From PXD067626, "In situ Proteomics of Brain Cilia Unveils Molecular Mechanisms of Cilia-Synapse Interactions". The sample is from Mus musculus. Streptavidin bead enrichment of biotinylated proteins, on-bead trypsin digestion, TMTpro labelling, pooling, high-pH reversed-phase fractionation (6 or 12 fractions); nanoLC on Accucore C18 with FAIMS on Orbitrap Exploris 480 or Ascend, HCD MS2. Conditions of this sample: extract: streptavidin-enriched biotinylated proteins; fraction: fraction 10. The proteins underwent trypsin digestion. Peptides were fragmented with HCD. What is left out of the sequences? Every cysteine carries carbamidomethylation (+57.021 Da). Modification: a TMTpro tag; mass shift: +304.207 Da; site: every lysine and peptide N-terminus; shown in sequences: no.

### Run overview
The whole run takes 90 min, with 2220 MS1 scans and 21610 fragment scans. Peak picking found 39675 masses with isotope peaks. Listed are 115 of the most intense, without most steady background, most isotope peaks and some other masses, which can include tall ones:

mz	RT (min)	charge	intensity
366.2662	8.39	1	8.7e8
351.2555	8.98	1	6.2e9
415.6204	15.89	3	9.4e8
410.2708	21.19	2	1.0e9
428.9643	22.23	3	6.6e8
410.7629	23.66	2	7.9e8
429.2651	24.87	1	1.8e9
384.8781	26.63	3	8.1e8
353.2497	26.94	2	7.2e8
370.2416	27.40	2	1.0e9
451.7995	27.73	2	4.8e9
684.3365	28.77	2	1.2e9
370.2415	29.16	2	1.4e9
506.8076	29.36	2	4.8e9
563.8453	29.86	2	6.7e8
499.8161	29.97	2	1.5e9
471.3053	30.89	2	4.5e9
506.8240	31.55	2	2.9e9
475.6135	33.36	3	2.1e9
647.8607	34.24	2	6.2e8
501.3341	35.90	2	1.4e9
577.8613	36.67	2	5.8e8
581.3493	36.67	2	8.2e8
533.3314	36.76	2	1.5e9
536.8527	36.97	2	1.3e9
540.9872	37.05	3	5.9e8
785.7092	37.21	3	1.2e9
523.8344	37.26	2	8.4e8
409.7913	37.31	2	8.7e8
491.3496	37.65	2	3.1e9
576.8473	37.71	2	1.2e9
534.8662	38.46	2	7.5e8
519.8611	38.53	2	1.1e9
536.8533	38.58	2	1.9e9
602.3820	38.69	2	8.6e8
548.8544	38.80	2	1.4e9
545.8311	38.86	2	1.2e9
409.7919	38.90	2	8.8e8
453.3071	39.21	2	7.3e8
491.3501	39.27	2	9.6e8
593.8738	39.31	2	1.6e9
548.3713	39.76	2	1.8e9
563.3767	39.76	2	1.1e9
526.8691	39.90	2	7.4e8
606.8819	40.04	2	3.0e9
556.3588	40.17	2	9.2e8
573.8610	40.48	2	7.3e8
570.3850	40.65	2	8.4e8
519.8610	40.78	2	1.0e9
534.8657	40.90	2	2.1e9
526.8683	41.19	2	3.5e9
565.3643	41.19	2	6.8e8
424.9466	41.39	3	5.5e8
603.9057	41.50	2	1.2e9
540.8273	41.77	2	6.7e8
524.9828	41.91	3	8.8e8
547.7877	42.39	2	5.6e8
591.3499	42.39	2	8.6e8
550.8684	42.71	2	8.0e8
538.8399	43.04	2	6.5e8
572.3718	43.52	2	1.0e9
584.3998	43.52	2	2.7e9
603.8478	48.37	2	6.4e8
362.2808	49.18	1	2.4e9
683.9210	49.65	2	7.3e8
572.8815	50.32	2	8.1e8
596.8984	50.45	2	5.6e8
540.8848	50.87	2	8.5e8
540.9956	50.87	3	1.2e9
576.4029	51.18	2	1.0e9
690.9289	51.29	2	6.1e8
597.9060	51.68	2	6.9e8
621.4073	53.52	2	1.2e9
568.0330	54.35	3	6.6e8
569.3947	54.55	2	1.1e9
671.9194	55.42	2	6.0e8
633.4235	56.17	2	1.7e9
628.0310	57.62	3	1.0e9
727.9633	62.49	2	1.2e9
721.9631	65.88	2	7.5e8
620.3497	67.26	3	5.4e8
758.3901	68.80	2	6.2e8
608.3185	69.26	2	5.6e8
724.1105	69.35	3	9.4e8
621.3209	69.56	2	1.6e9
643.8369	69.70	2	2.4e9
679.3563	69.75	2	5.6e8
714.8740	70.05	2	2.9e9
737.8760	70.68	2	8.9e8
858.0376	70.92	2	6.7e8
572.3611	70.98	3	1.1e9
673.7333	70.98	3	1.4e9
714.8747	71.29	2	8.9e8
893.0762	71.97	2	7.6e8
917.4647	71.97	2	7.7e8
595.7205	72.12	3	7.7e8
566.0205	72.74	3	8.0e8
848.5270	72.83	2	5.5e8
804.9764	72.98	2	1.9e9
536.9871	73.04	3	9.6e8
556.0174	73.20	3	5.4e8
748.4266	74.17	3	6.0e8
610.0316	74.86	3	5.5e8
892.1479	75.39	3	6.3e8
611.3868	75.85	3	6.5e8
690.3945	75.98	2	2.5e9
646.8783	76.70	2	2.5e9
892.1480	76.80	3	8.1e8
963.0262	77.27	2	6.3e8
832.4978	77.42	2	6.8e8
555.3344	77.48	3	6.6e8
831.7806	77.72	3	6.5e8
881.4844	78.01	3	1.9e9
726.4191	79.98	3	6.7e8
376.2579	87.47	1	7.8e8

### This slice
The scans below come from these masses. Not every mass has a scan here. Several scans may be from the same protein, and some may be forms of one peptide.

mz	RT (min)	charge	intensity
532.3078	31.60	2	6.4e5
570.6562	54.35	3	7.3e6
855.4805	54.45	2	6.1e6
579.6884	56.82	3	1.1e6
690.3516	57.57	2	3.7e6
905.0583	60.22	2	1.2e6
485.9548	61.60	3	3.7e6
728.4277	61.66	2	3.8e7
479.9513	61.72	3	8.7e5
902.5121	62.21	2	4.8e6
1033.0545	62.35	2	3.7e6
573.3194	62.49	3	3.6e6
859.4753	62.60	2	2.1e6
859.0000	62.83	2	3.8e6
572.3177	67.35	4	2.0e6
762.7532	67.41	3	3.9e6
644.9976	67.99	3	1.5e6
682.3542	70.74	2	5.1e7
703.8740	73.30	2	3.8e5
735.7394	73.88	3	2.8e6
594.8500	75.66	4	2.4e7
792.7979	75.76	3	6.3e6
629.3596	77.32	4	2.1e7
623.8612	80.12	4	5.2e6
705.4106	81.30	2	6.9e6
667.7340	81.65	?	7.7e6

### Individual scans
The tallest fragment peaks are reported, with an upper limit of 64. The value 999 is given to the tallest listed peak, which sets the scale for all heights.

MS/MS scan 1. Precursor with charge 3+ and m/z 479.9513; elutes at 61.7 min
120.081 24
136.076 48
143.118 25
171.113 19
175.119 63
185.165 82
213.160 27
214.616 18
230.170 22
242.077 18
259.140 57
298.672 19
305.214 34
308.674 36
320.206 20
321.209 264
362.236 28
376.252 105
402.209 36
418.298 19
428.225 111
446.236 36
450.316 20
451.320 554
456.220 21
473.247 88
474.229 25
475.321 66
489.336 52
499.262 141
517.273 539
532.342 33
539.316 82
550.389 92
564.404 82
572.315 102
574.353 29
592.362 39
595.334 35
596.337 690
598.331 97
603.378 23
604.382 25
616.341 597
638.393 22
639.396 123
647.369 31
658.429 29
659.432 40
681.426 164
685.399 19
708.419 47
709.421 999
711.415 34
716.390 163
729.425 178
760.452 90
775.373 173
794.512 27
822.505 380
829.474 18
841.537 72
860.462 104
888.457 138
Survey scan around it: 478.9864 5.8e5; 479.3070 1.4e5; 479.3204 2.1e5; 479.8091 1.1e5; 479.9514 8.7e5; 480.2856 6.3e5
Fragment annotation:
- y(1)+ +R, 175.119
- y(4)+ +TT[-18.0106]S, 446.236
- y(5)+ +A, 517.273
- y(5)++, 259.140
- y(6)+ +V, 616.341
- y(6)++, 308.674
- y(7)+ +L, 729.425
- b(1)+ +A, 376.252
- b(2)+ +Y, 539.316
- b(3)+ +G, 596.337
- b(4)+ +L, 709.421
- b(5)+ +L, 822.505
- y(4)-H2O+, 428.225
- y(4)-H2O++, 214.616
- y(5)-H2O+, 499.262
- y(6)-H2O+, 598.331
- y(7)-H2O+, 711.415
- a(4)+, 681.426
- a(5)+, 794.512
- int(GL-CO), 143.118
- int(GL), 171.113
- int(LV-CO), 185.165
- int(LV), 213.160
- immonium Y, 136.076
- cleaved tag, 305.214
Top candidate: AYGLLVATT[-18.0106]SR - 35%; AYGLLVAT[-18.0106]TSR - 35%; AYGLLVATTS[-18.0106]R - 20%

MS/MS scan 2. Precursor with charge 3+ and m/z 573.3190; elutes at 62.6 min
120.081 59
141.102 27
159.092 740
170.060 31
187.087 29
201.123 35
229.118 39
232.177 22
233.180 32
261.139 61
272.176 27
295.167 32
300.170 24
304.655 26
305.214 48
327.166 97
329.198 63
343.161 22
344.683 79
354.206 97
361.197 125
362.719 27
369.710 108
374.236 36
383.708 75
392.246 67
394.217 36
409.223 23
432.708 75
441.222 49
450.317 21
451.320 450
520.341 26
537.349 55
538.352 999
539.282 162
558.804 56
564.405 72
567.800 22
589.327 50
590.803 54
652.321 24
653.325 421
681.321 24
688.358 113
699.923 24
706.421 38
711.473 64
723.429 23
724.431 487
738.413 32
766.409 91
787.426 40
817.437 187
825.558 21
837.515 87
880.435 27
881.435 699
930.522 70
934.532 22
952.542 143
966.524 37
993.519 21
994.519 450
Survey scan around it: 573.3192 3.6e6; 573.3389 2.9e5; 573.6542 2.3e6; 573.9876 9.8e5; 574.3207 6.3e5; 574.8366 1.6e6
Fragment annotation:
- y(1)+ +K, 451.320
- y(2)+ +S, 538.352
- y(3)+ +W, 724.431
- y(3)++, 362.719
- y(4)+ +L, 837.515
- y(5)+ +D, 952.542
- b(1)+ +S, 392.246
- b(2)+ +M[+15.9949], 539.282
- b(3)+ +N, 653.325
- b(4)+ +I, 766.409
- b(5)+ +D, 881.435
- b(6)+ +L, 994.519
- y(2)-H2O+, 520.341
- y(3)-H2O+, 706.421
- y(3)-NH3++, 354.206
- y(5)-H2O+, 934.532
- b(3)-CH4SO+, 589.327
- b(5)-CH4SO+, 817.437
- b(6)-CH4SO+, 930.522
- a(4)+, 738.413
- a(6)+, 966.524
- int(ID-CO), 201.123
- int(ID), 229.118
- int(LW-CO), 272.176
- int(LW), 300.170
- int(NID), 343.161
- immonium W, 159.092
- cleaved tag, 305.214
Top candidate: SM[+15.9949]NIDLWSK - 99%

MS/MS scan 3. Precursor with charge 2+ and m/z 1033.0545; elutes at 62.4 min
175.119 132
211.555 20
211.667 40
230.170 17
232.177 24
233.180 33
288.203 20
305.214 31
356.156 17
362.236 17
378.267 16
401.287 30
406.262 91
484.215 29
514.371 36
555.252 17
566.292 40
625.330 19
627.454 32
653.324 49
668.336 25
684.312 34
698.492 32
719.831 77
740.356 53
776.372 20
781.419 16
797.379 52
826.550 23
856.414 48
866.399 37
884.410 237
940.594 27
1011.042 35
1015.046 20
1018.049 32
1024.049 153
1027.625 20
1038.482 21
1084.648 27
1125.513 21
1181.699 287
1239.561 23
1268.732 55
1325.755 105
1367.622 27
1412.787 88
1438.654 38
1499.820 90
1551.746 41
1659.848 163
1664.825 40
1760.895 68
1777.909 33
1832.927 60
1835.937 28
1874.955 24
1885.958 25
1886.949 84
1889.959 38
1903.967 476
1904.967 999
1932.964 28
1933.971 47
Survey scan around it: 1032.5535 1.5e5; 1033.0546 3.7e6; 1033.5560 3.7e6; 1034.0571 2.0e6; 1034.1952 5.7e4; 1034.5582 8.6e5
Fragment annotation:
- y(1)+ +R, 175.119
- y(2)+ +L, 288.203
- y(3)+ +L, 401.287
- y(4)+ +L, 514.371
- y(5)+ +L, 627.454
- y(6)+ +A, 698.492
- y(7)+ +Q, 826.550
- y(8)+ +N, 940.594
- y(9)+ +S, 1027.625
- y(10)+ +G, 1084.648
- y(11)+ +P, 1181.699
- y(12)+ +S, 1268.732
- y(13)+ +G, 1325.755
- y(14)+ +S, 1412.787
- y(15)+ +S, 1499.820
- y(16)+ +C, 1659.848
- b(1)+ +T, 406.262
- b(2)+ +C, 566.292
- b(3)+ +S, 653.324
- b(4)+ +S, 740.356
- b(5)+ +G, 797.379
- b(6)+ +S, 884.410
- b(8)+ +PG, 1038.482
- b(9)+ +S, 1125.513
- b(10)+ +N, 1239.561
- b(11)+ +Q, 1367.622
- b(12)+ +A, 1438.654
- b(13)+ +L, 1551.746
- b(14)+ +L, 1664.825
- b(15)+ +L, 1777.909
- b(6)-H2O+, 866.399
- b(15)-NH3+, 1760.895
- a(1)+, 378.267
- a(3)+, 625.330
- a(6)+, 856.414
- p-H2O++, 1024.049
- int(PGSN), 356.156
- int(PGSNQ), 484.215
- int(PGSNQA), 555.252
- cleaved tag, 305.214
Top candidate: TCSSGSPGSNQALLLLR - 99%

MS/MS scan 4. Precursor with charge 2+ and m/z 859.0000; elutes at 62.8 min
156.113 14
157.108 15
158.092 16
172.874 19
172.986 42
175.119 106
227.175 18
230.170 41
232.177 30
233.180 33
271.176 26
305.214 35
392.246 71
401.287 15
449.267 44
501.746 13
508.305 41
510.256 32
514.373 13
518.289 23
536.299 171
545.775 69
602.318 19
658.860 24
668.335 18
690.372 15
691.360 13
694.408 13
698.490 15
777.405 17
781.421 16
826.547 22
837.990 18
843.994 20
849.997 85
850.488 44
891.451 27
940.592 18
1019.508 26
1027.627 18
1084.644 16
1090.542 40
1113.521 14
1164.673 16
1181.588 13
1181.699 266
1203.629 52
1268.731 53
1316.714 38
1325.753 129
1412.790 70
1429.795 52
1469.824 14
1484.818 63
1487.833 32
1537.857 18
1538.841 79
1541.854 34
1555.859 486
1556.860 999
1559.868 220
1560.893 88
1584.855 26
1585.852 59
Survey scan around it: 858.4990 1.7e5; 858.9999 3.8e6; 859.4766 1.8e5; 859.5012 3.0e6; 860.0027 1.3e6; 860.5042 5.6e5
Against scan 3, this peptide measures about 348.11 Da lighter. The peaks in common include that scan's y(6)+, y(7)+, y(8)+, y(9)+, y(10)+, y(11)+, y(12)+ and y(13)+. Shifted by that mass: scan 3's b(4)+ to 392.246 (b(1)+ here), b(5)+ to 449.267 (b(2)+ here), b(6)+ to 536.299 (b(3)+ here), b(8)+ to 690.372 (b(5)+ here), b(9)+ to 777.405 (b(6)+ here).
Fragment annotation:
- y(1)+ +R, 175.119
- y(3)+ +LL, 401.287
- y(4)+ +L, 514.373
- y(6)+ +AL, 698.490
- y(7)+ +Q, 826.547
- y(8)+ +N, 940.592
- y(9)+ +S, 1027.627
- y(10)+ +G, 1084.644
- y(11)+ +P, 1181.699
- y(12)+ +S, 1268.731
- y(13)+ +G, 1325.753
- b(1)+ +S, 392.246
- b(2)+ +G, 449.267
- b(3)+ +S, 536.299
- b(5)+ +PG, 690.372
- b(6)+ +S, 777.405
- b(7)+ +N, 891.451
- b(8)+ +Q, 1019.508
- b(9)+ +A, 1090.542
- b(10)+ +L, 1203.629
- b(11)+ +L, 1316.714
- b(12)+ +L, 1429.795
- y(1)-H2O+, 157.108
- y(1)-NH3+, 158.092
- y(2)-NH3+, 271.176
- y(11)-NH3+, 1164.673
- b(3)-H2O+, 518.289
- a(3)+, 508.305
- p-H2O++, 849.997
- p-NH3++, 850.488
- cleaved tag, 305.214
Top candidate: SGSPGSNQALLLLR - 99%

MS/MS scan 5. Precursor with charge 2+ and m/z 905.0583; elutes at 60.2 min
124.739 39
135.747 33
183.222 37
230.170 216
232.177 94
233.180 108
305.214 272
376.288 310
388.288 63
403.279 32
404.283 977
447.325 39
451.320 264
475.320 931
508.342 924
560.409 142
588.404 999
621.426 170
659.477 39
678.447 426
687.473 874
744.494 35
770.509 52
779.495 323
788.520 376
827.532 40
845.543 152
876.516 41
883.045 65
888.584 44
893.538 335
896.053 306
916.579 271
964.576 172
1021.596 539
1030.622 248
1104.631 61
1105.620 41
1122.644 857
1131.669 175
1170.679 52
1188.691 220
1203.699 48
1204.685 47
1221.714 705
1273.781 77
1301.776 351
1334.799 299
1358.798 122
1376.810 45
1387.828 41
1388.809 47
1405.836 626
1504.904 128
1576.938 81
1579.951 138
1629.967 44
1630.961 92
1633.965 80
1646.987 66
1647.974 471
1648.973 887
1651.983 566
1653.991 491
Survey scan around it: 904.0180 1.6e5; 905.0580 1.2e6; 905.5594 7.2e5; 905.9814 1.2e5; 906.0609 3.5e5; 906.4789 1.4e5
Fragment annotation:
- y(1)+ +K, 451.320
- y(2)+ +G, 508.342
- y(3)+ +I, 621.426
- y(4)+ +G, 678.447
- y(5)+ +T, 779.495
- y(6)+ +N, 893.538
- y(7)+ +A, 964.576
- y(8)+ +G, 1021.596
- y(9)+ +T, 1122.644
- y(10)+ +V, 1221.714
- y(11)+ +I, 1334.799
- y(12)+ +A, 1405.836
- b(1)+ +V, 404.283
- b(2)+ +A, 475.320
- b(3)+ +I, 588.404
- b(4)+ +V, 687.473
- b(5)+ +T, 788.520
- b(6)+ +G, 845.543
- b(7)+ +A, 916.579
- b(8)+ +N, 1030.622
- b(9)+ +T, 1131.669
- b(10)+ +G, 1188.691
- b(11)+ +I, 1301.776
- b(12)+ +G, 1358.798
- y(6)-NH3+, 876.516
- y(9)-H2O+, 1104.631
- y(9)-NH3+, 1105.620
- y(10)-H2O+, 1203.699
- y(10)-NH3+, 1204.685
- y(12)-H2O+, 1387.828
- y(12)-NH3+, 1388.809
- b(5)-H2O+, 770.509
- b(6)-H2O+, 827.532
- b(10)-H2O+, 1170.679
- a(1)+, 376.288
- a(2)+, 447.325
- a(3)+, 560.409
- a(4)+, 659.477
- a(7)+, 888.584
- a(11)+, 1273.781
- p-H2O++, 896.053
- cleaved tag, 305.214
Top candidate: VAIVTGANTGIGK - 99%

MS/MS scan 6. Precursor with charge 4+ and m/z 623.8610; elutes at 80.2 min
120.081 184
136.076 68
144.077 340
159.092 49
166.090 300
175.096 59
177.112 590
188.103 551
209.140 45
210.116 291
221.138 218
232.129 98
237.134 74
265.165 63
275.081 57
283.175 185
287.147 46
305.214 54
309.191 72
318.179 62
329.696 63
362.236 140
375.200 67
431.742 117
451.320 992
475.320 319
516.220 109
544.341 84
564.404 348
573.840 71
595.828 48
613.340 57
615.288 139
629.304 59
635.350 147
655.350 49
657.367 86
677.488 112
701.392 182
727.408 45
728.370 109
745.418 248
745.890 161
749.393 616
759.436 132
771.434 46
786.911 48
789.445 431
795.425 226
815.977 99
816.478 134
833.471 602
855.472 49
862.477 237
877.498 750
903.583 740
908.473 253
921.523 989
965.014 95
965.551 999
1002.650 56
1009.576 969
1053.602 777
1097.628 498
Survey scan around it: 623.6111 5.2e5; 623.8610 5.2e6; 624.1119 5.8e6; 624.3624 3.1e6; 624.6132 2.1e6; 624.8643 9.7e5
Fragment annotation:
- y(1)+ +K, 451.320
- y(2)+ +I, 564.404
- y(3)+ +L, 677.488
- y(5)+ +PE, 903.583
- y(6)+ +V, 1002.650
- y(10)++, 759.436
- y(11)++ +L, 815.977
- b(1)+ +G, 362.236
- b(2)+ +I, 475.320
- b(3)+ +C, 635.350
- b(4)+ +N, 749.393
- b(5)+ +L, 862.477
- b(10)++, 745.890
- b(11)++ +V, 795.425
- b(13)++ +PE, 908.473
- b(14)++ +L, 965.014
- b(11)-NH3++, 786.911
- int(NTYH), 516.220
- immonium Y, 136.076
- cleaved tag, 305.214
- y(11)++ M+1, 816.478
Top candidate: GICNLLNTYHVPELIK - 99%

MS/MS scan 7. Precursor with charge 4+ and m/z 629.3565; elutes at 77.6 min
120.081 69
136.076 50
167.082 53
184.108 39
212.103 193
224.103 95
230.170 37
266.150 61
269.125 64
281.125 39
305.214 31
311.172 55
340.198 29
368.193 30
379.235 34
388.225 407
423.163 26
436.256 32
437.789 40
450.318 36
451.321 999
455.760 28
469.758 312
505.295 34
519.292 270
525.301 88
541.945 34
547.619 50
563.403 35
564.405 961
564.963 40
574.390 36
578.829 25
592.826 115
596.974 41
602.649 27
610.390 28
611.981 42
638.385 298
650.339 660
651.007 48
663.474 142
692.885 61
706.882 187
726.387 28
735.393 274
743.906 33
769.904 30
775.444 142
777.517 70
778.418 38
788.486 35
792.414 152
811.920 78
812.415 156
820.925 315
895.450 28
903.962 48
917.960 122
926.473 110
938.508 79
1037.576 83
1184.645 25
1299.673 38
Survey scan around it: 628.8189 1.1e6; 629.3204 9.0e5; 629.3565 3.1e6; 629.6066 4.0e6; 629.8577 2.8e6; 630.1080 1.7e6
Fragment annotation:
- y(1)+ +K, 451.321
- y(2)+ +I, 564.405
- y(3)+ +V, 663.474
- y(4)+ +N, 777.517
- y(5)++ +P, 437.789
- b(2)+ +GY, 525.301
- b(3)+ +I, 638.385
- b(4)+ +H, 775.444
- b(4)++, 388.225
- b(5)+ +Y, 938.508
- b(5)++, 469.758
- b(6)+ +V, 1037.576
- b(6)++, 519.292
- b(7)+ +F, 1184.645
- b(7)++, 592.826
- b(8)+ +D, 1299.673
- b(8)++, 650.339
- b(9)++ +L, 706.882
- b(10)++ +G, 735.393
- b(11)++ +N, 792.414
- b(12)++ +G, 820.925
- b(14)++ +PN, 926.473
- b(10)-H2O++, 726.387
- b(12)-H2O++, 811.920
- b(12)-NH3++, 812.415
- b(14)-NH3++, 917.960
- a(3)+, 610.390
- int(PN-CO), 184.108
- int(PN), 212.103
- int(NGP), 269.125
- int(PNV), 311.172
- int(GPNV), 368.193
- immonium F, 120.081
- immonium Y, 136.076
- cleaved tag, 305.214
Top candidate: GYIHYVFDLGNGPNVIK - 99%

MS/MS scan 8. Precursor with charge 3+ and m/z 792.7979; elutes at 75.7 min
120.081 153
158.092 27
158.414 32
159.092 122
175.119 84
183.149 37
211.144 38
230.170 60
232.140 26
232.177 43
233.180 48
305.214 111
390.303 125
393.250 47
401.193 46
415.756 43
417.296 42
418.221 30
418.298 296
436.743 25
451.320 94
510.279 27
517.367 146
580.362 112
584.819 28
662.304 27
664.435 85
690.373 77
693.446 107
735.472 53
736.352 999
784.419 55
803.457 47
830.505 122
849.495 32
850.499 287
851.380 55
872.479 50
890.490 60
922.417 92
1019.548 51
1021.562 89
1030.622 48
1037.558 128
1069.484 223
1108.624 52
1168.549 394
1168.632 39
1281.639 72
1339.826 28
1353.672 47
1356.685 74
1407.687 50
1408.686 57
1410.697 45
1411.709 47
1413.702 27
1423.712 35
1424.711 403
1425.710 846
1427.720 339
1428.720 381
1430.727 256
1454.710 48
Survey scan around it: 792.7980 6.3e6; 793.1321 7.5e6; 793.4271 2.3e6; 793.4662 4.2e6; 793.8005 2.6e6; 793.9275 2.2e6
Fragment annotation:
- y(1)+ +K, 451.320
- y(2)+ +E, 580.362
- y(3)+ +L, 693.446
- y(4)+ +H, 830.505
- y(4)++, 415.756
- y(6)+ +TV, 1030.622
- y(9)+ +PLV, 1339.826
- b(4)+, 690.373
- b(5)+ +I, 803.457
- b(6)+ +S, 890.490
- b(7)+ +F, 1037.558
- b(6)-H2O+, 872.479
- b(7)-H2O+, 1019.548
- immonium F, 120.081
- cleaved tag, 305.214
Top candidate: PSSNISFPLVTVHLEK - 90%

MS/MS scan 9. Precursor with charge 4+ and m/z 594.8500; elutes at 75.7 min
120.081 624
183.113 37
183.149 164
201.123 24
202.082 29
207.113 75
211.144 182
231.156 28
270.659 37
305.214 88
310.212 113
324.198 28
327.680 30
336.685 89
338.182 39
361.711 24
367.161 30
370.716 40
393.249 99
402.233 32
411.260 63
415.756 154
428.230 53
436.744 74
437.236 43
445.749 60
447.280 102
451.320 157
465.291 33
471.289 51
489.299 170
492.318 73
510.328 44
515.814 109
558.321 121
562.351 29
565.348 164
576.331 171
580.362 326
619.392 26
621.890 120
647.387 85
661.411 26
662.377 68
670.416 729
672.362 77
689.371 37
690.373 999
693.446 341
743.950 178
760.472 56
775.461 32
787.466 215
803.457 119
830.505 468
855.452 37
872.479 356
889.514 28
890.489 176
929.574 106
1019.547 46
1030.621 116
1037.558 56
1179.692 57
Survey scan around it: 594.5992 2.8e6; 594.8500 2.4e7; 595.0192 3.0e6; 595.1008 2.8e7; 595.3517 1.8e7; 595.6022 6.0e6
Same neutral mass as scan 8, in a different charge state and at about the same time. Recurring here: that scan's b(6)+, b(7)+, y(1)+, y(2)+, y(3)+, y(4)+, y(4)++ and y(6)+.
Fragment annotation:
- y(1)+ +K, 451.320
- y(2)+ +E, 580.362
- y(3)+ +L, 693.446
- y(4)+ +H, 830.505
- y(4)++, 415.756
- y(5)+ +V, 929.574
- y(5)++, 465.291
- y(6)+ +T, 1030.621
- y(6)++, 515.814
- y(7)++ +V, 565.348
- y(8)++ +L, 621.890
- y(9)++ +P, 670.416
- y(9)+++, 447.280
- y(10)++ +F, 743.950
- y(11)++ +S, 787.466
- b(2)+ +PS, 489.299
- b(3)+ +S, 576.331
- b(4)+ +N, 690.373
- b(5)+ +I, 803.457
- b(6)+ +S, 890.489
- b(7)+ +F, 1037.558
- y(2)-H2O+, 562.351
- y(9)-H2O++, 661.411
- b(2)-H2O+, 471.289
- b(3)-H2O+, 558.321
- b(4)-H2O+, 672.362
- b(6)-H2O+, 872.479
- b(7)-H2O+, 1019.547
- a(4)+, 662.377
- a(5)+, 775.461
- int(IS-H2O), 183.113
- int(PL-CO), 183.149
- int(IS), 201.123
- int(SN), 202.082
- int(PL), 211.144
- int(PLV), 310.212
- int(TVH), 338.182
- int(PLVT), 411.260
- int(PLVTV), 510.328
- int(PLVTVH), 647.387
- immonium F, 120.081
- cleaved tag, 305.214
Top candidate: PSSNISFPLVTVHLEK - 99%

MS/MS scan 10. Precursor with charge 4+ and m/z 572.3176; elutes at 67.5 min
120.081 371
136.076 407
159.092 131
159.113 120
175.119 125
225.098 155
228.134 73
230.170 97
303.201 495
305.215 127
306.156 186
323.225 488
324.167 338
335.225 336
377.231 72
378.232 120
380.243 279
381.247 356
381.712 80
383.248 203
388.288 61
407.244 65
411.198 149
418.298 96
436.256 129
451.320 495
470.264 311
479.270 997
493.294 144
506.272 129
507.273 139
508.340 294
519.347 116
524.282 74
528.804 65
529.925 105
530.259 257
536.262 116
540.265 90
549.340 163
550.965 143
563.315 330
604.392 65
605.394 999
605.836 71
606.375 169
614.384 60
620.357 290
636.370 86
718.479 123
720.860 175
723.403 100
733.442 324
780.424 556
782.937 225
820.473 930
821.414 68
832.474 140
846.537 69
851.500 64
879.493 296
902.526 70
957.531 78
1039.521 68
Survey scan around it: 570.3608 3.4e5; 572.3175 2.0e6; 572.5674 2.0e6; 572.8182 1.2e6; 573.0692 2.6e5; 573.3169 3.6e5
Fragment annotation:
- y(1)+ +K, 451.320
- y(2)+ +G, 508.340
- y(3)+ +P, 605.394
- y(3)++, 303.201
- y(4)+ +L, 718.479
- y(5)+ +Q, 846.537
- b(1)+ +M, 436.256
- b(2)+ +L, 549.340
- b(3)+ +S, 636.370
- b(4)+ +S, 723.403
- b(5)+ +G, 780.424
- b(6)+ +V, 879.493
- b(7)+ +C, 1039.521
- a(6)+, 851.500
- cleaved tag, 305.215
Top candidate: MLSSGVCTSNVQLPGK - 99%

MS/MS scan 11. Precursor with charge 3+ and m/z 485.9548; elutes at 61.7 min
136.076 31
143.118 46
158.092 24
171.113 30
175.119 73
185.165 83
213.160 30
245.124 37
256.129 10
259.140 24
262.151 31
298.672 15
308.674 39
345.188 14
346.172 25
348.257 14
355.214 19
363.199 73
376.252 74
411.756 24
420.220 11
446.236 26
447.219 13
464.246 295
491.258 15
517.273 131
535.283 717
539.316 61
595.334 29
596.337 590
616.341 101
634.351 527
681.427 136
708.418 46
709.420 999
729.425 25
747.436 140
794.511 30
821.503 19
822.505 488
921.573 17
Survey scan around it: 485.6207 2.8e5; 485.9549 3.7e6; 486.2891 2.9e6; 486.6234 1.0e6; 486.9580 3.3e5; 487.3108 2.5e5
Fragment annotation:
- y(1)+ +R, 175.119
- y(2)+ +S, 262.151
- y(3)+ +T, 363.199
- y(4)+ +T, 464.246
- y(5)+ +A, 535.283
- y(6)+ +V, 634.351
- y(7)+ +L, 747.436
- b(1)+ +A, 376.252
- b(2)+ +Y, 539.316
- b(3)+ +G, 596.337
- b(4)+ +L, 709.420
- b(5)+ +L, 822.505
- b(6)+ +V, 921.573
- y(1)-NH3+, 158.092
- y(2)-NH3+, 245.124
- y(3)-H2O+, 345.188
- y(3)-NH3+, 346.172
- y(4)-H2O+, 446.236
- y(4)-NH3+, 447.219
- y(5)-H2O+, 517.273
- y(5)-H2O++, 259.140
- y(6)-H2O+, 616.341
- y(6)-H2O++, 308.674
- y(7)-H2O+, 729.425
- a(1)+, 348.257
- a(4)+, 681.427
- a(5)+, 794.511
- int(GL-CO), 143.118
- int(GL), 171.113
- int(LV-CO), 185.165
- int(LV), 213.160
- immonium Y, 136.076
Top candidate: AYGLLVATTSR - 99%

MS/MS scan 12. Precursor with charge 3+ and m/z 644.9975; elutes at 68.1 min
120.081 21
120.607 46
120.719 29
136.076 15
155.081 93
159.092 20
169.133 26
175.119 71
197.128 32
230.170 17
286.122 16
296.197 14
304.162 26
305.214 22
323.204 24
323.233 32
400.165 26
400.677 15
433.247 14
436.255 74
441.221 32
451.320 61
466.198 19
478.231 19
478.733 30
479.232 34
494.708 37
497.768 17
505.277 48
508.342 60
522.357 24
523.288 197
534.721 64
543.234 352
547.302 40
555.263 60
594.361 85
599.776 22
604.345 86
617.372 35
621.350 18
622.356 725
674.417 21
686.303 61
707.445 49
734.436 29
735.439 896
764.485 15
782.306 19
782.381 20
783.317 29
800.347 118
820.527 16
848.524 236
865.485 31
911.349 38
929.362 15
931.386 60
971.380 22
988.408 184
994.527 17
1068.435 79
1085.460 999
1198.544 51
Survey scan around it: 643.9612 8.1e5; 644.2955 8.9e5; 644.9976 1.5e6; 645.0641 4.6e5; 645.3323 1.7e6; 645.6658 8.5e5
Fragment annotation:
- y(1)+ +R, 175.119
- y(2)+ +E, 304.162
- y(3)+ +H, 441.221
- y(4)+ +N, 555.263
- y(5)+ +M, 686.303
- y(6)+ +N, 800.347
- y(6)++, 400.677
- y(7)+ +M, 931.386
- y(7)++, 466.198
- y(8)+ +G, 988.408
- y(8)++, 494.708
- y(9)+ +P, 1085.460
- y(9)++, 543.234
- y(10)+ +I, 1198.544
- y(10)++, 599.776
- b(1)+ +M, 436.255
- b(2)+ +S, 523.288
- b(3)+ +V, 622.356
- b(4)+ +I, 735.439
- b(5)+ +I, 848.524
- y(6)-NH3+, 783.317
- y(8)-NH3+, 971.380
- y(9)-NH3+, 1068.435
- y(9)-NH3++, 534.721
- b(2)-H2O+, 505.277
- b(3)-H2O+, 604.345
- a(3)+, 594.361
- a(4)+, 707.445
- a(5)+, 820.527
- int(PG), 155.081
- int(PGM), 286.122
- int(PGMN), 400.165
- cleaved tag, 305.214
Top candidate: MSVIIPGMNMNHER - 99%

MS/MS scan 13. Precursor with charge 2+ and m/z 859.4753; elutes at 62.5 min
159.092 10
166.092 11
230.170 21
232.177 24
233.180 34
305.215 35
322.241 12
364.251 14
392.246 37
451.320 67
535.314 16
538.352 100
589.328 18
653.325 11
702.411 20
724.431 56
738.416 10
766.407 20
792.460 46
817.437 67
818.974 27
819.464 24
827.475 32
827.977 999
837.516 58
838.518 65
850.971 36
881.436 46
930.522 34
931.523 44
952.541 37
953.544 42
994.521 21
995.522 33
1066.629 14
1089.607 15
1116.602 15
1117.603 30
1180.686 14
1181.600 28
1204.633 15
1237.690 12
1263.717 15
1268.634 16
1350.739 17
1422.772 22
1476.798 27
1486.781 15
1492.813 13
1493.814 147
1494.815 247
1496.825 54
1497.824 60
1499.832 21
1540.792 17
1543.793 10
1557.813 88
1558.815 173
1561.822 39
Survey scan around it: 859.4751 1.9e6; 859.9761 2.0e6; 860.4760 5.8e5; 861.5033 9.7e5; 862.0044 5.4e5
Same neutral mass as scan 2, at another charge and at about the same time. Shared peaks include scan 2's b(4)+, b(5)+, b(6)+, y(1)+, y(2)+, y(3)+, y(4)+ and y(5)+.
Fragment annotation:
- y(1)+ +K, 451.320
- y(2)+ +S, 538.352
- y(3)+ +W, 724.431
- y(4)+ +L, 837.516
- y(5)+ +D, 952.541
- b(1)+ +S, 392.246
- b(3)+ +M[+15.9949]N, 653.325
- b(4)+ +I, 766.407
- b(5)+ +D, 881.436
- b(6)+ +L, 994.521
- b(3)-CH4SO+, 589.328
- b(4)-CH4SO+, 702.411
- b(5)-CH4SO+, 817.437
- b(6)-CH4SO+, 930.522
- b(7)-CH4SO+, 1116.602
- a(1)+, 364.251
- a(4)+, 738.416
- p-CH4SO++, 827.475
- immonium W, 159.092
- cleaved tag, 305.215
- y(5)+ M+1, 953.544
Top candidate: SM[+15.9949]NIDLWSK - 99%

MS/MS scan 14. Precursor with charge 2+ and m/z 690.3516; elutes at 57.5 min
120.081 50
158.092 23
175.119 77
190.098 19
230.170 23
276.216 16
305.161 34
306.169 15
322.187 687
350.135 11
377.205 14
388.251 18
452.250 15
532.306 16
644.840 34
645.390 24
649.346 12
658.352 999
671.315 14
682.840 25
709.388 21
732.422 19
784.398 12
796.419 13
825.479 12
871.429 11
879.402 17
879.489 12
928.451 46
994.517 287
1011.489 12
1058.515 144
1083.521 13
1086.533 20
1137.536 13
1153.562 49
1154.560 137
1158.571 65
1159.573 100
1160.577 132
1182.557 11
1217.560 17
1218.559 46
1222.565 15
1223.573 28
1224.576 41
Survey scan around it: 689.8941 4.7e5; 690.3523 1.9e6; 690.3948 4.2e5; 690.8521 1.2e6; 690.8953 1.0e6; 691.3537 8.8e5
Fragment annotation:
- y(1)+ +R, 175.119
- y(2)+ +F, 322.187
- y(5)+ +SFD, 671.315
- y(6)+ +I, 784.398
- y(7)+ +S, 871.429
- y(8)+ +G, 928.451
- b(1)+ +M[+15.9949], 452.250
- b(4)+ +GSI, 709.388
- b(5)+ +S, 796.419
- b(7)+ +FD, 1058.515
- y(1)-NH3+, 158.092
- y(2)-NH3+, 305.161
- b(3)-CH4SO+, 532.306
- b(4)-CH4SO+, 645.390
- b(5)-CH4SO+, 732.422
- b(6)-CH4SO+, 879.489
- b(7)-CH4SO+, 994.517
- p-CH4SO++, 658.352
- int(SFD), 350.135
- immonium F, 120.081
Top candidate: M[+15.9949]GSISFDFR - 99%

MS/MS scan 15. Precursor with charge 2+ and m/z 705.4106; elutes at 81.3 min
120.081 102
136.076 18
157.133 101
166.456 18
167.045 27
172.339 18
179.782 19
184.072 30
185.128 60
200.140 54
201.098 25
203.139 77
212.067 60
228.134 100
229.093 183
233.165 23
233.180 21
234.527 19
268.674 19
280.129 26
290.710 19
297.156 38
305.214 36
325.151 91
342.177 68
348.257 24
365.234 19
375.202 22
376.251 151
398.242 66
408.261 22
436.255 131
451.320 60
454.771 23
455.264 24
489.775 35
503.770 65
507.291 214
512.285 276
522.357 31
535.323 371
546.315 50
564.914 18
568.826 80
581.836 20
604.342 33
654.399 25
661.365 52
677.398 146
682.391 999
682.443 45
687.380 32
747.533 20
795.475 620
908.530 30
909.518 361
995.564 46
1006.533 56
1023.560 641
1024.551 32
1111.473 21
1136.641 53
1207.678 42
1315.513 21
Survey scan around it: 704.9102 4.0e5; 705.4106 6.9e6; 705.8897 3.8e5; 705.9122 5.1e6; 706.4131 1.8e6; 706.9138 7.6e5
Fragment annotation:
- y(2)+ +LA, 203.139
- b(1)+ +M, 436.255
- b(2)+ +V, 535.323
- b(3)+ +F, 682.391
- b(4)+ +I, 795.475
- b(5)+ +N, 909.518
- b(6)+ +N, 1023.560
- b(7)+ +I, 1136.641
- b(8)+ +A, 1207.678
- y(2)-H2O+, 185.128
- b(6)-NH3+, 1006.533
- a(1)+, 408.261
- a(3)+, 654.399
- a(6)+, 995.564
- int(IN-CO), 200.140
- int(NN-CO), 201.098
- int(IN), 228.134
- int(NN), 229.093
- int(INN), 342.177
- int(FIN), 375.202
- int(INNI), 455.264
- immonium F, 120.081
- cleaved tag, 305.214
Top candidate: MVFINNIALA - 99%

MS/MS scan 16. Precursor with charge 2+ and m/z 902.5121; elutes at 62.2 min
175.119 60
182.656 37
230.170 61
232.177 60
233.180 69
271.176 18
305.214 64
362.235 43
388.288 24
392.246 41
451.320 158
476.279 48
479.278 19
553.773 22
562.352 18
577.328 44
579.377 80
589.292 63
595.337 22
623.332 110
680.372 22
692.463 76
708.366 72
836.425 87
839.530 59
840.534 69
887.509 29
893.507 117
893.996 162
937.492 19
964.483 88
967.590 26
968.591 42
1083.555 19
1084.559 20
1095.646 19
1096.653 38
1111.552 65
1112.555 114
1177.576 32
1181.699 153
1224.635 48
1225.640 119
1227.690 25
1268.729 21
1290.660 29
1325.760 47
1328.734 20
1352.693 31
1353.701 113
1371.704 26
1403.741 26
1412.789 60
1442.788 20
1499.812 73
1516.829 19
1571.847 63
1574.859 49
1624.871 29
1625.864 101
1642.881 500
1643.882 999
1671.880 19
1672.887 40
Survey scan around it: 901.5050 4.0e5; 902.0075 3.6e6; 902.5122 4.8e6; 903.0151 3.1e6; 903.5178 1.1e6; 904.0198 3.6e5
Compared with scan 4, the neutral mass is about 87.02 Da heavier. Recurring here: scan 4's b(1)+, y(1)+, y(11)+, y(12)+ and y(13)+. Moved by the same mass: that scan's b(3)+ to 623.332 (b(4)+ here), b(9)+ to 1177.576 (b(10)+ here), b(10)+ to 1290.660 (b(11)+ here), b(11)+ to 1403.741 (b(12)+ here), b(12)+ to 1516.829 (b(13)+ here).
Fragment annotation:
- y(1)+ +R, 175.119
- y(11)+, 1181.699
- y(12)+ +S, 1268.729
- y(13)+ +G, 1325.760
- y(14)+ +S, 1412.789
- b(1)+ +S, 392.246
- b(2)+ +S, 479.278
- b(4)+ +GS, 623.332
- b(10)+, 1177.576
- b(11)+ +L, 1290.660
- b(12)+ +L, 1403.741
- b(13)+ +L, 1516.829
- y(2)-NH3+, 271.176
- b(13)-NH3+, 1499.812
- a(4)+, 595.337
- p-H2O++, 893.507
- p-NH3++, 893.996
- cleaved tag, 305.214
Top candidate: SSGSPGSNQALLLLR - 95%
Apparently also in the isolation window: GNTMQQFLQK (2+), giving y(1)+ 451.320, b(2)+ 476.279, b(3)+ 577.328, y(2)+ 579.377, y(3)+ 692.463, b(4)+ 708.366, b(5)+ 836.425, y(4)+ 839.530, b(6)+ 964.483, y(5)+ 967.590, y(6)+ 1095.646, b(7)+ 1111.552, b(8)+ 1224.635, b(9)+ 1352.693

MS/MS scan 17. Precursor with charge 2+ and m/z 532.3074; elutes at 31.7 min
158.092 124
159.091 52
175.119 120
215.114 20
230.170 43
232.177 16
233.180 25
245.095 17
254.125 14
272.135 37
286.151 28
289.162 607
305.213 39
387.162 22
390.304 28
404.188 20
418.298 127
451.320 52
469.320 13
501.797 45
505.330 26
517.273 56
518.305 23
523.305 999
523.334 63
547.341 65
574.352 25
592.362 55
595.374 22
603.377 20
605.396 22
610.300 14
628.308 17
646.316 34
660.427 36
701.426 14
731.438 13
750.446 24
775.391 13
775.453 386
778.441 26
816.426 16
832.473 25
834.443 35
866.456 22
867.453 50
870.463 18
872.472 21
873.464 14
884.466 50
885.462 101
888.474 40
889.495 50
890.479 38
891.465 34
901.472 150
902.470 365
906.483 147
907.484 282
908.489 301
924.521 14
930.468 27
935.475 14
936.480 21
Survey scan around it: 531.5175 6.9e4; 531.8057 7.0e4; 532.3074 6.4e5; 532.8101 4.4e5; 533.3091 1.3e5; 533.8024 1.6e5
Fragment annotation:
- y(1)+ +R, 175.119
- y(3)+ +GG, 289.162
- y(4)+ +D, 404.188
- y(5)+ +L, 517.273
- y(6)+ +E, 646.316
- b(1)+ +L, 418.298
- b(2)+ +E, 547.341
- b(3)+ +L, 660.427
- b(4)+ +D, 775.453
- b(5)+ +G, 832.473
- b(6)+ +G, 889.495
- y(1)-NH3+, 158.092
- y(2)-NH3+, 215.114
- y(3)-NH3+, 272.135
- y(4)-NH3+, 387.162
- y(6)-H2O+, 628.308
- a(1)+, 390.304
- p-H2O++, 523.305
- cleaved tag, 305.213
Top candidate: LELDGGR - 99%

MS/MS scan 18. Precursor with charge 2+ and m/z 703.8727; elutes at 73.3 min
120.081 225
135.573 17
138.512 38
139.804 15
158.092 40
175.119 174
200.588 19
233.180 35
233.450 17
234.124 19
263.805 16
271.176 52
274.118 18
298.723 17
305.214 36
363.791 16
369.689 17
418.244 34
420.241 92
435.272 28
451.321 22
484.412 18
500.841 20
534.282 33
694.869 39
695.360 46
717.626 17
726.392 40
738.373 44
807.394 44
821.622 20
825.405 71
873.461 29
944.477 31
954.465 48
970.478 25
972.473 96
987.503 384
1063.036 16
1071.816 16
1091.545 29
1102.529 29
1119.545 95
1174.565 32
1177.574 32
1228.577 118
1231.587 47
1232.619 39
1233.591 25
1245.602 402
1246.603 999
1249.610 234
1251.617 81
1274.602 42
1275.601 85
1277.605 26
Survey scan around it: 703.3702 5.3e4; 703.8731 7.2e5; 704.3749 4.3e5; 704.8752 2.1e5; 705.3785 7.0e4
Fragment annotation:
- y(1)+ +R, 175.119
- y(3)+ +FL, 435.272
- y(6)+ +GSF, 726.392
- y(7)+ +F, 873.461
- y(8)+ +N, 987.503
- b(1)+ +D, 420.241
- b(2)+ +N, 534.282
- b(4)+ +FG, 738.373
- b(5)+ +S, 825.405
- b(6)+ +F, 972.473
- b(7)+ +F, 1119.545
- b(8)+ +L, 1232.619
- y(1)-NH3+, 158.092
- y(2)-NH3+, 271.176
- y(3)-NH3+, 418.244
- y(8)-NH3+, 970.478
- b(5)-H2O+, 807.394
- b(6)-H2O+, 954.465
- a(6)+, 944.477
- a(7)+, 1091.545
- p-H2O++, 694.869
- p-NH3++, 695.360
- immonium F, 120.081
- cleaved tag, 305.214
Top candidate: DNFGSFFLR - 99%

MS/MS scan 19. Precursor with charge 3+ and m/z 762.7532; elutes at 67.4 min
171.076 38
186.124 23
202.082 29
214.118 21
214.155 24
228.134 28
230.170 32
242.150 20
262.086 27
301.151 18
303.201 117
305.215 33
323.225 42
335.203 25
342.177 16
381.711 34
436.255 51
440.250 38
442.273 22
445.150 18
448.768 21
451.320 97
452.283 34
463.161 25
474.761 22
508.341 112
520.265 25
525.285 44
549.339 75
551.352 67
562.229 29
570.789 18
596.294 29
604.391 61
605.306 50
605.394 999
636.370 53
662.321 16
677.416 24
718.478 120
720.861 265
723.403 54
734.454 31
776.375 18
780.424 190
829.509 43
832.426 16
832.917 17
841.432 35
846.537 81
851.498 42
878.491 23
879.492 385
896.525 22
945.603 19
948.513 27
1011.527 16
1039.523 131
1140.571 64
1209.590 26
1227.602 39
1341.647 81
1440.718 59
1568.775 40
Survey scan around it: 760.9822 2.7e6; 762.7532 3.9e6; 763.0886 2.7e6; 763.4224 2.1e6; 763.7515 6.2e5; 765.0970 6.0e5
The same neutral mass as scan 10, at another charge and at about the same time. The peaks in common include that scan's b(6)+, b(7)+, y(1)+, y(2)+, y(3)+, y(3)++, y(4)+ and y(5)+.
Fragment annotation:
- y(1)+ +K, 451.320
- y(2)+ +G, 508.341
- y(3)+ +P, 605.394
- y(3)++, 303.201
- y(4)+ +L, 718.478
- y(5)+ +Q, 846.537
- y(6)+ +V, 945.603
- b(1)+ +M, 436.255
- b(2)+ +L, 549.339
- b(3)+ +S, 636.370
- b(4)+ +S, 723.403
- b(5)+ +G, 780.424
- b(6)+ +V, 879.492
- b(7)+ +C, 1039.523
- b(8)+ +T, 1140.571
- b(9)+ +S, 1227.602
- b(10)+ +N, 1341.647
- b(11)+ +V, 1440.718
- b(12)+ +Q, 1568.775
- y(5)-NH3+, 829.509
- b(9)-H2O+, 1209.590
- a(6)+, 851.498
- a(7)+, 1011.527
- int(NV-CO), 186.124
- int(SN), 202.082
- int(NV), 214.118
- int(QL-CO), 214.155
- int(VQ), 228.134
- int(QL), 242.150
- int(CT), 262.086
- int(SNV), 301.151
- int(NVQ), 342.177
- int(CTSN), 463.161
- cleaved tag, 305.215
Top candidate: MLSSGVCTSNVQLPGK - 99%

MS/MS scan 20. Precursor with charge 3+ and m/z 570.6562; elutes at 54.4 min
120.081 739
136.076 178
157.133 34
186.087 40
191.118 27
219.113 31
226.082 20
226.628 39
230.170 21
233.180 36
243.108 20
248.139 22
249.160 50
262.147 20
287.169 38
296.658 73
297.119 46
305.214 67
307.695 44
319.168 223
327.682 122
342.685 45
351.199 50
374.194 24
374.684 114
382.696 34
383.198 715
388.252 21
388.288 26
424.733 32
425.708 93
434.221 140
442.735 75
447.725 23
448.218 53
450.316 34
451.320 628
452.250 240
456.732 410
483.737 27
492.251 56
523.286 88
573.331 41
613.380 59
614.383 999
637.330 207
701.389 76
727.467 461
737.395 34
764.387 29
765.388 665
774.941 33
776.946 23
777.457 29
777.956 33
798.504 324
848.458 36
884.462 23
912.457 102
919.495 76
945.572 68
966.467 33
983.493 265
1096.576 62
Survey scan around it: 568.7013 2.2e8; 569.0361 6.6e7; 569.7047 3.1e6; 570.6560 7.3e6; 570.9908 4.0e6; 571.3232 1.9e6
Fragment annotation:
- y(1)+ +K, 451.320
- y(2)+ +Y, 614.383
- y(2)++, 307.695
- y(3)+ +L, 727.467
- y(4)+ +A, 798.504
- y(5)+ +F, 945.572
- b(1)+ +M[+15.9949], 452.250
- b(2)+ +A, 523.286
- b(3)+ +N, 637.330
- b(4)+ +Q, 765.388
- b(5)+ +F, 912.457
- b(6)+ +A, 983.493
- b(7)+ +L, 1096.576
- b(3)-CH4SO+, 573.331
- b(4)-CH4SO+, 701.389
- b(5)-CH4SO+, 848.458
- b(6)-CH4SO+, 919.495
- b(6)-NH3+, 966.467
- a(4)+, 737.395
- a(5)+, 884.462
- int(AN), 186.087
- int(FA-CO), 191.118
- int(FA), 219.113
- int(NQ), 243.108
- immonium F, 120.081
- immonium Y, 136.076
- cleaved tag, 305.214
Top candidate: M[+15.9949]ANQFALYK - 99%

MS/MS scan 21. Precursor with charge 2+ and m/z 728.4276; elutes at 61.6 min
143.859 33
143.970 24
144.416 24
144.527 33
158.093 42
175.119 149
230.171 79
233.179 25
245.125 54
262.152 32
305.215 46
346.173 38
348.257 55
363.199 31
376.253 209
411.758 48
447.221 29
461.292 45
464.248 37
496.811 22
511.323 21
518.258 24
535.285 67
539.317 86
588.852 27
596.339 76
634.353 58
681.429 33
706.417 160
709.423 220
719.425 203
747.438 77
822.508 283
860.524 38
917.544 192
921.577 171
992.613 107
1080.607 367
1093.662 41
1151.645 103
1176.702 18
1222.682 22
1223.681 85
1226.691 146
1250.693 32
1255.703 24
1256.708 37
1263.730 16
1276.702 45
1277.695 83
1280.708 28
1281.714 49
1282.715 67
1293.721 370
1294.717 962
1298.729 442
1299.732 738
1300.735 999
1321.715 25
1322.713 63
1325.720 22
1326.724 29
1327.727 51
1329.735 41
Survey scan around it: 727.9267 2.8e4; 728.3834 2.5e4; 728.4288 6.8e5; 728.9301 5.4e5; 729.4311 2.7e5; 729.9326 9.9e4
The same neutral mass as scan 11, in a different charge state and at about the same time. The peaks in common include that scan's b(6)+, y(1)+, y(2)+, y(3)+, y(4)+, y(5)+, y(6)+ and y(7)+.
Fragment annotation:
- y(1)+ +R, 175.119
- y(2)+ +S, 262.152
- y(3)+ +T, 363.199
- y(4)+ +T, 464.248
- y(5)+ +A, 535.285
- y(6)+ +V, 634.353
- y(7)+ +L, 747.438
- y(8)+ +L, 860.524
- y(9)+ +G, 917.544
- y(10)+ +Y, 1080.607
- b(1)+ +A, 376.253
- b(2)+ +Y, 539.317
- b(3)+ +G, 596.339
- b(4)+ +L, 709.423
- b(5)+ +L, 822.508
- b(6)+ +V, 921.577
- b(7)+ +A, 992.613
- b(8)+ +T, 1093.662
- y(1)-NH3+, 158.093
- y(2)-NH3+, 245.125
- y(3)-NH3+, 346.173
- y(4)-NH3+, 447.221
- y(5)-NH3+, 518.258
- b(9)-H2O+, 1176.702
- b(10)-H2O+, 1263.730
- a(1)+, 348.257
- a(2)+, 511.323
- a(4)+, 681.429
- p-H2O++, 719.425
- cleaved tag, 305.215
Top candidate: AYGLLVATTSR - 99%

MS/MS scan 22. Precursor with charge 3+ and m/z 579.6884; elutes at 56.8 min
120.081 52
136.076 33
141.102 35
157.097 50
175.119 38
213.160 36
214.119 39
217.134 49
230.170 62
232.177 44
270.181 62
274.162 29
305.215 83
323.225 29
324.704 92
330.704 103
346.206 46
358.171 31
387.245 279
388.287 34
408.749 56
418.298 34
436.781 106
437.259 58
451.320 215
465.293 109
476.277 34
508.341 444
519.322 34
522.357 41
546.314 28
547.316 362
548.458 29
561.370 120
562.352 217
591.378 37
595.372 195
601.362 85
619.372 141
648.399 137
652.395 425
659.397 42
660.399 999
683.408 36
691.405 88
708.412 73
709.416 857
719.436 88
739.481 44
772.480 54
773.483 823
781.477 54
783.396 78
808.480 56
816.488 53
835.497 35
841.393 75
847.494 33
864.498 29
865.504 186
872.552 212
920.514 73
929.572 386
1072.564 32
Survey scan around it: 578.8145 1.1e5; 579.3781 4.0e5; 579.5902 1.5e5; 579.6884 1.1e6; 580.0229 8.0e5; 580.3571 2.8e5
Fragment annotation:
- y(1)+ +K, 451.320
- y(2)+ +G, 508.341
- y(3)+ +S, 595.372
- y(4)+ +G, 652.395
- y(5)+ +G, 709.416
- y(6)+ +V, 808.480
- y(7)+ +G, 865.504
- b(2)+ +GN, 476.277
- b(3)+ +A, 547.316
- b(4)+ +L, 660.399
- b(5)+ +L, 773.483
- b(6)+ +V, 872.552
- b(7)+ +G, 929.572
- y(5)-H2O+, 691.405
- y(5)-H2O++, 346.206
- y(7)-H2O+, 847.494
- a(3)+, 519.322
- int(VG), 157.097
- int(LV), 213.160
- int(GVG), 214.119
- int(LVG), 270.181
- cleaved tag, 305.215
Top candidate: GNALLVGVGGSGK - 99%

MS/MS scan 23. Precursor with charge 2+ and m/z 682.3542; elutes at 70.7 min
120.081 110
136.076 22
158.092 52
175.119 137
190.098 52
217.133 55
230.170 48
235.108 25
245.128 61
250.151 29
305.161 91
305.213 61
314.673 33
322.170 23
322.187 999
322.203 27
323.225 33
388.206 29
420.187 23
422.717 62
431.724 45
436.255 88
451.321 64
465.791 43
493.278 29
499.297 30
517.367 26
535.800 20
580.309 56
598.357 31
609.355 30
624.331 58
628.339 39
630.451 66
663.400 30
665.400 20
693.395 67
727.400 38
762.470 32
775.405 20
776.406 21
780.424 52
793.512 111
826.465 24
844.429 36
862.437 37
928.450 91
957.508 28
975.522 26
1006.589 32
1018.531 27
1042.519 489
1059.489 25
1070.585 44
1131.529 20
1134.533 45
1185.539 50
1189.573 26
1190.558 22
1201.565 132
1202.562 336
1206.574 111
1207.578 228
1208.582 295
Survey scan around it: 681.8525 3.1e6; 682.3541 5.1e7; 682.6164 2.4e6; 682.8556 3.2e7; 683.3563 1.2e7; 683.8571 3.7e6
Relative to scan 14, this peptide measures about 15.99 Da lighter. Recurring here: that scan's y(1)+, y(2)+ and y(8)+. Shifted by that mass: scan 14's b(1)+ to 436.255, b(4)+ to 693.395, b(5)+ to 780.424, b(7)+ to 1042.519.
Fragment annotation:
- y(1)+ +R, 175.119
- y(2)+ +F, 322.187
- y(8)+, 928.450
- b(1)+ +M, 436.255
- b(2)+ +G, 493.278
- b(3)+ +S, 580.309
- b(4)+ +I, 693.395
- b(5)+ +S, 780.424
- b(7)+ +FD, 1042.519
- y(1)-NH3+, 158.092
- y(2)-NH3+, 305.161
- y(3)-NH3+, 420.187
- a(4)+, 665.400
- int(SF), 235.108
- immonium F, 120.081
- cleaved tag, 305.213
Top candidate: MGSISFDFR - 99%

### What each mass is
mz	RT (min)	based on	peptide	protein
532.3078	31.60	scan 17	LELDGGR	Nrxn3
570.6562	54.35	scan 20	M[+15.9949]ANQFALYK	Lrpprc
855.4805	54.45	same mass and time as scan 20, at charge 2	M[+15.9949]ANQFALYK	Lrpprc
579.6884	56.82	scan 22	GNALLVGVGGSGK	Dnah9 (or a close relative)
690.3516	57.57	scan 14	M[+15.9949]GSISFDFR	Nrxn3
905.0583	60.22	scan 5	VAIVTGANTGIGK	Rdh11
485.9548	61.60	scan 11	AYGLLVATTSR	Nrxn3
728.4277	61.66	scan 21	AYGLLVATTSR	Nrxn3
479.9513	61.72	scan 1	AYGLLVATT[-18.0106]SR (site uncertain)	Nrxn3
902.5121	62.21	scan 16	SSGSPGSNQALLLLR	Lrpprc
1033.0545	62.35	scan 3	TCSSGSPGSNQALLLLR	Lrpprc
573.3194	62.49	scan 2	SM[+15.9949]NIDLWSK	Lrpprc
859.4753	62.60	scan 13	SM[+15.9949]NIDLWSK	Lrpprc
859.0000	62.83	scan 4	SGSPGSNQALLLLR	Lrpprc
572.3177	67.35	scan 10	MLSSGVCTSNVQLPGK	Rdh11
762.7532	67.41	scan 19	MLSSGVCTSNVQLPGK	Rdh11
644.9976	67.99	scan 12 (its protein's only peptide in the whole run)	MSVIIPGMNMNHER	Tulp3 (rests on one peptide)
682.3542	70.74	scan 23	MGSISFDFR	Nrxn3
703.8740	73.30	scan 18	DNFGSFFLR	Lrpprc
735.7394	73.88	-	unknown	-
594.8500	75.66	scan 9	PSSNISFPLVTVHLEK	Lrpprc
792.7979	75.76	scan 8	PSSNISFPLVTVHLEK	Lrpprc
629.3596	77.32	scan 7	GYIHYVFDLGNGPNVIK	Nrxn3
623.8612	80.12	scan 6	GICNLLNTYHVPELIK	Lrpprc
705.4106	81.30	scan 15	MVFINNIALA	Lrpprc
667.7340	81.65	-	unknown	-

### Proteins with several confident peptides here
- Scans 1, 7, 11, 14, 17, 21 and 23: 4 peptides of Neurexin-3 (Nrxn3, Q6P9K9). These scans cover residues 468-476, 718-728, 736-742 and 926-942 of its 1571 residues.
- Scans 2, 3, 4, 6, 8, 9, 13, 15, 16, 18 and 20: 9 peptides of Leucine-rich PPR motif-containing protein, mitochondrial (Lrpprc, Q6PB66). These scans cover residues 111-127, 369-377, 550-558, 624-639, 819-834, 1175-1184 and 1242-1250 of its 1392 residues.
- Scans 5, 10 and 19: 2 peptides of Retinol dehydrogenase 11 (Rdh11, Q9QYF1). These scans cover residues 24-52 of its 316 residues.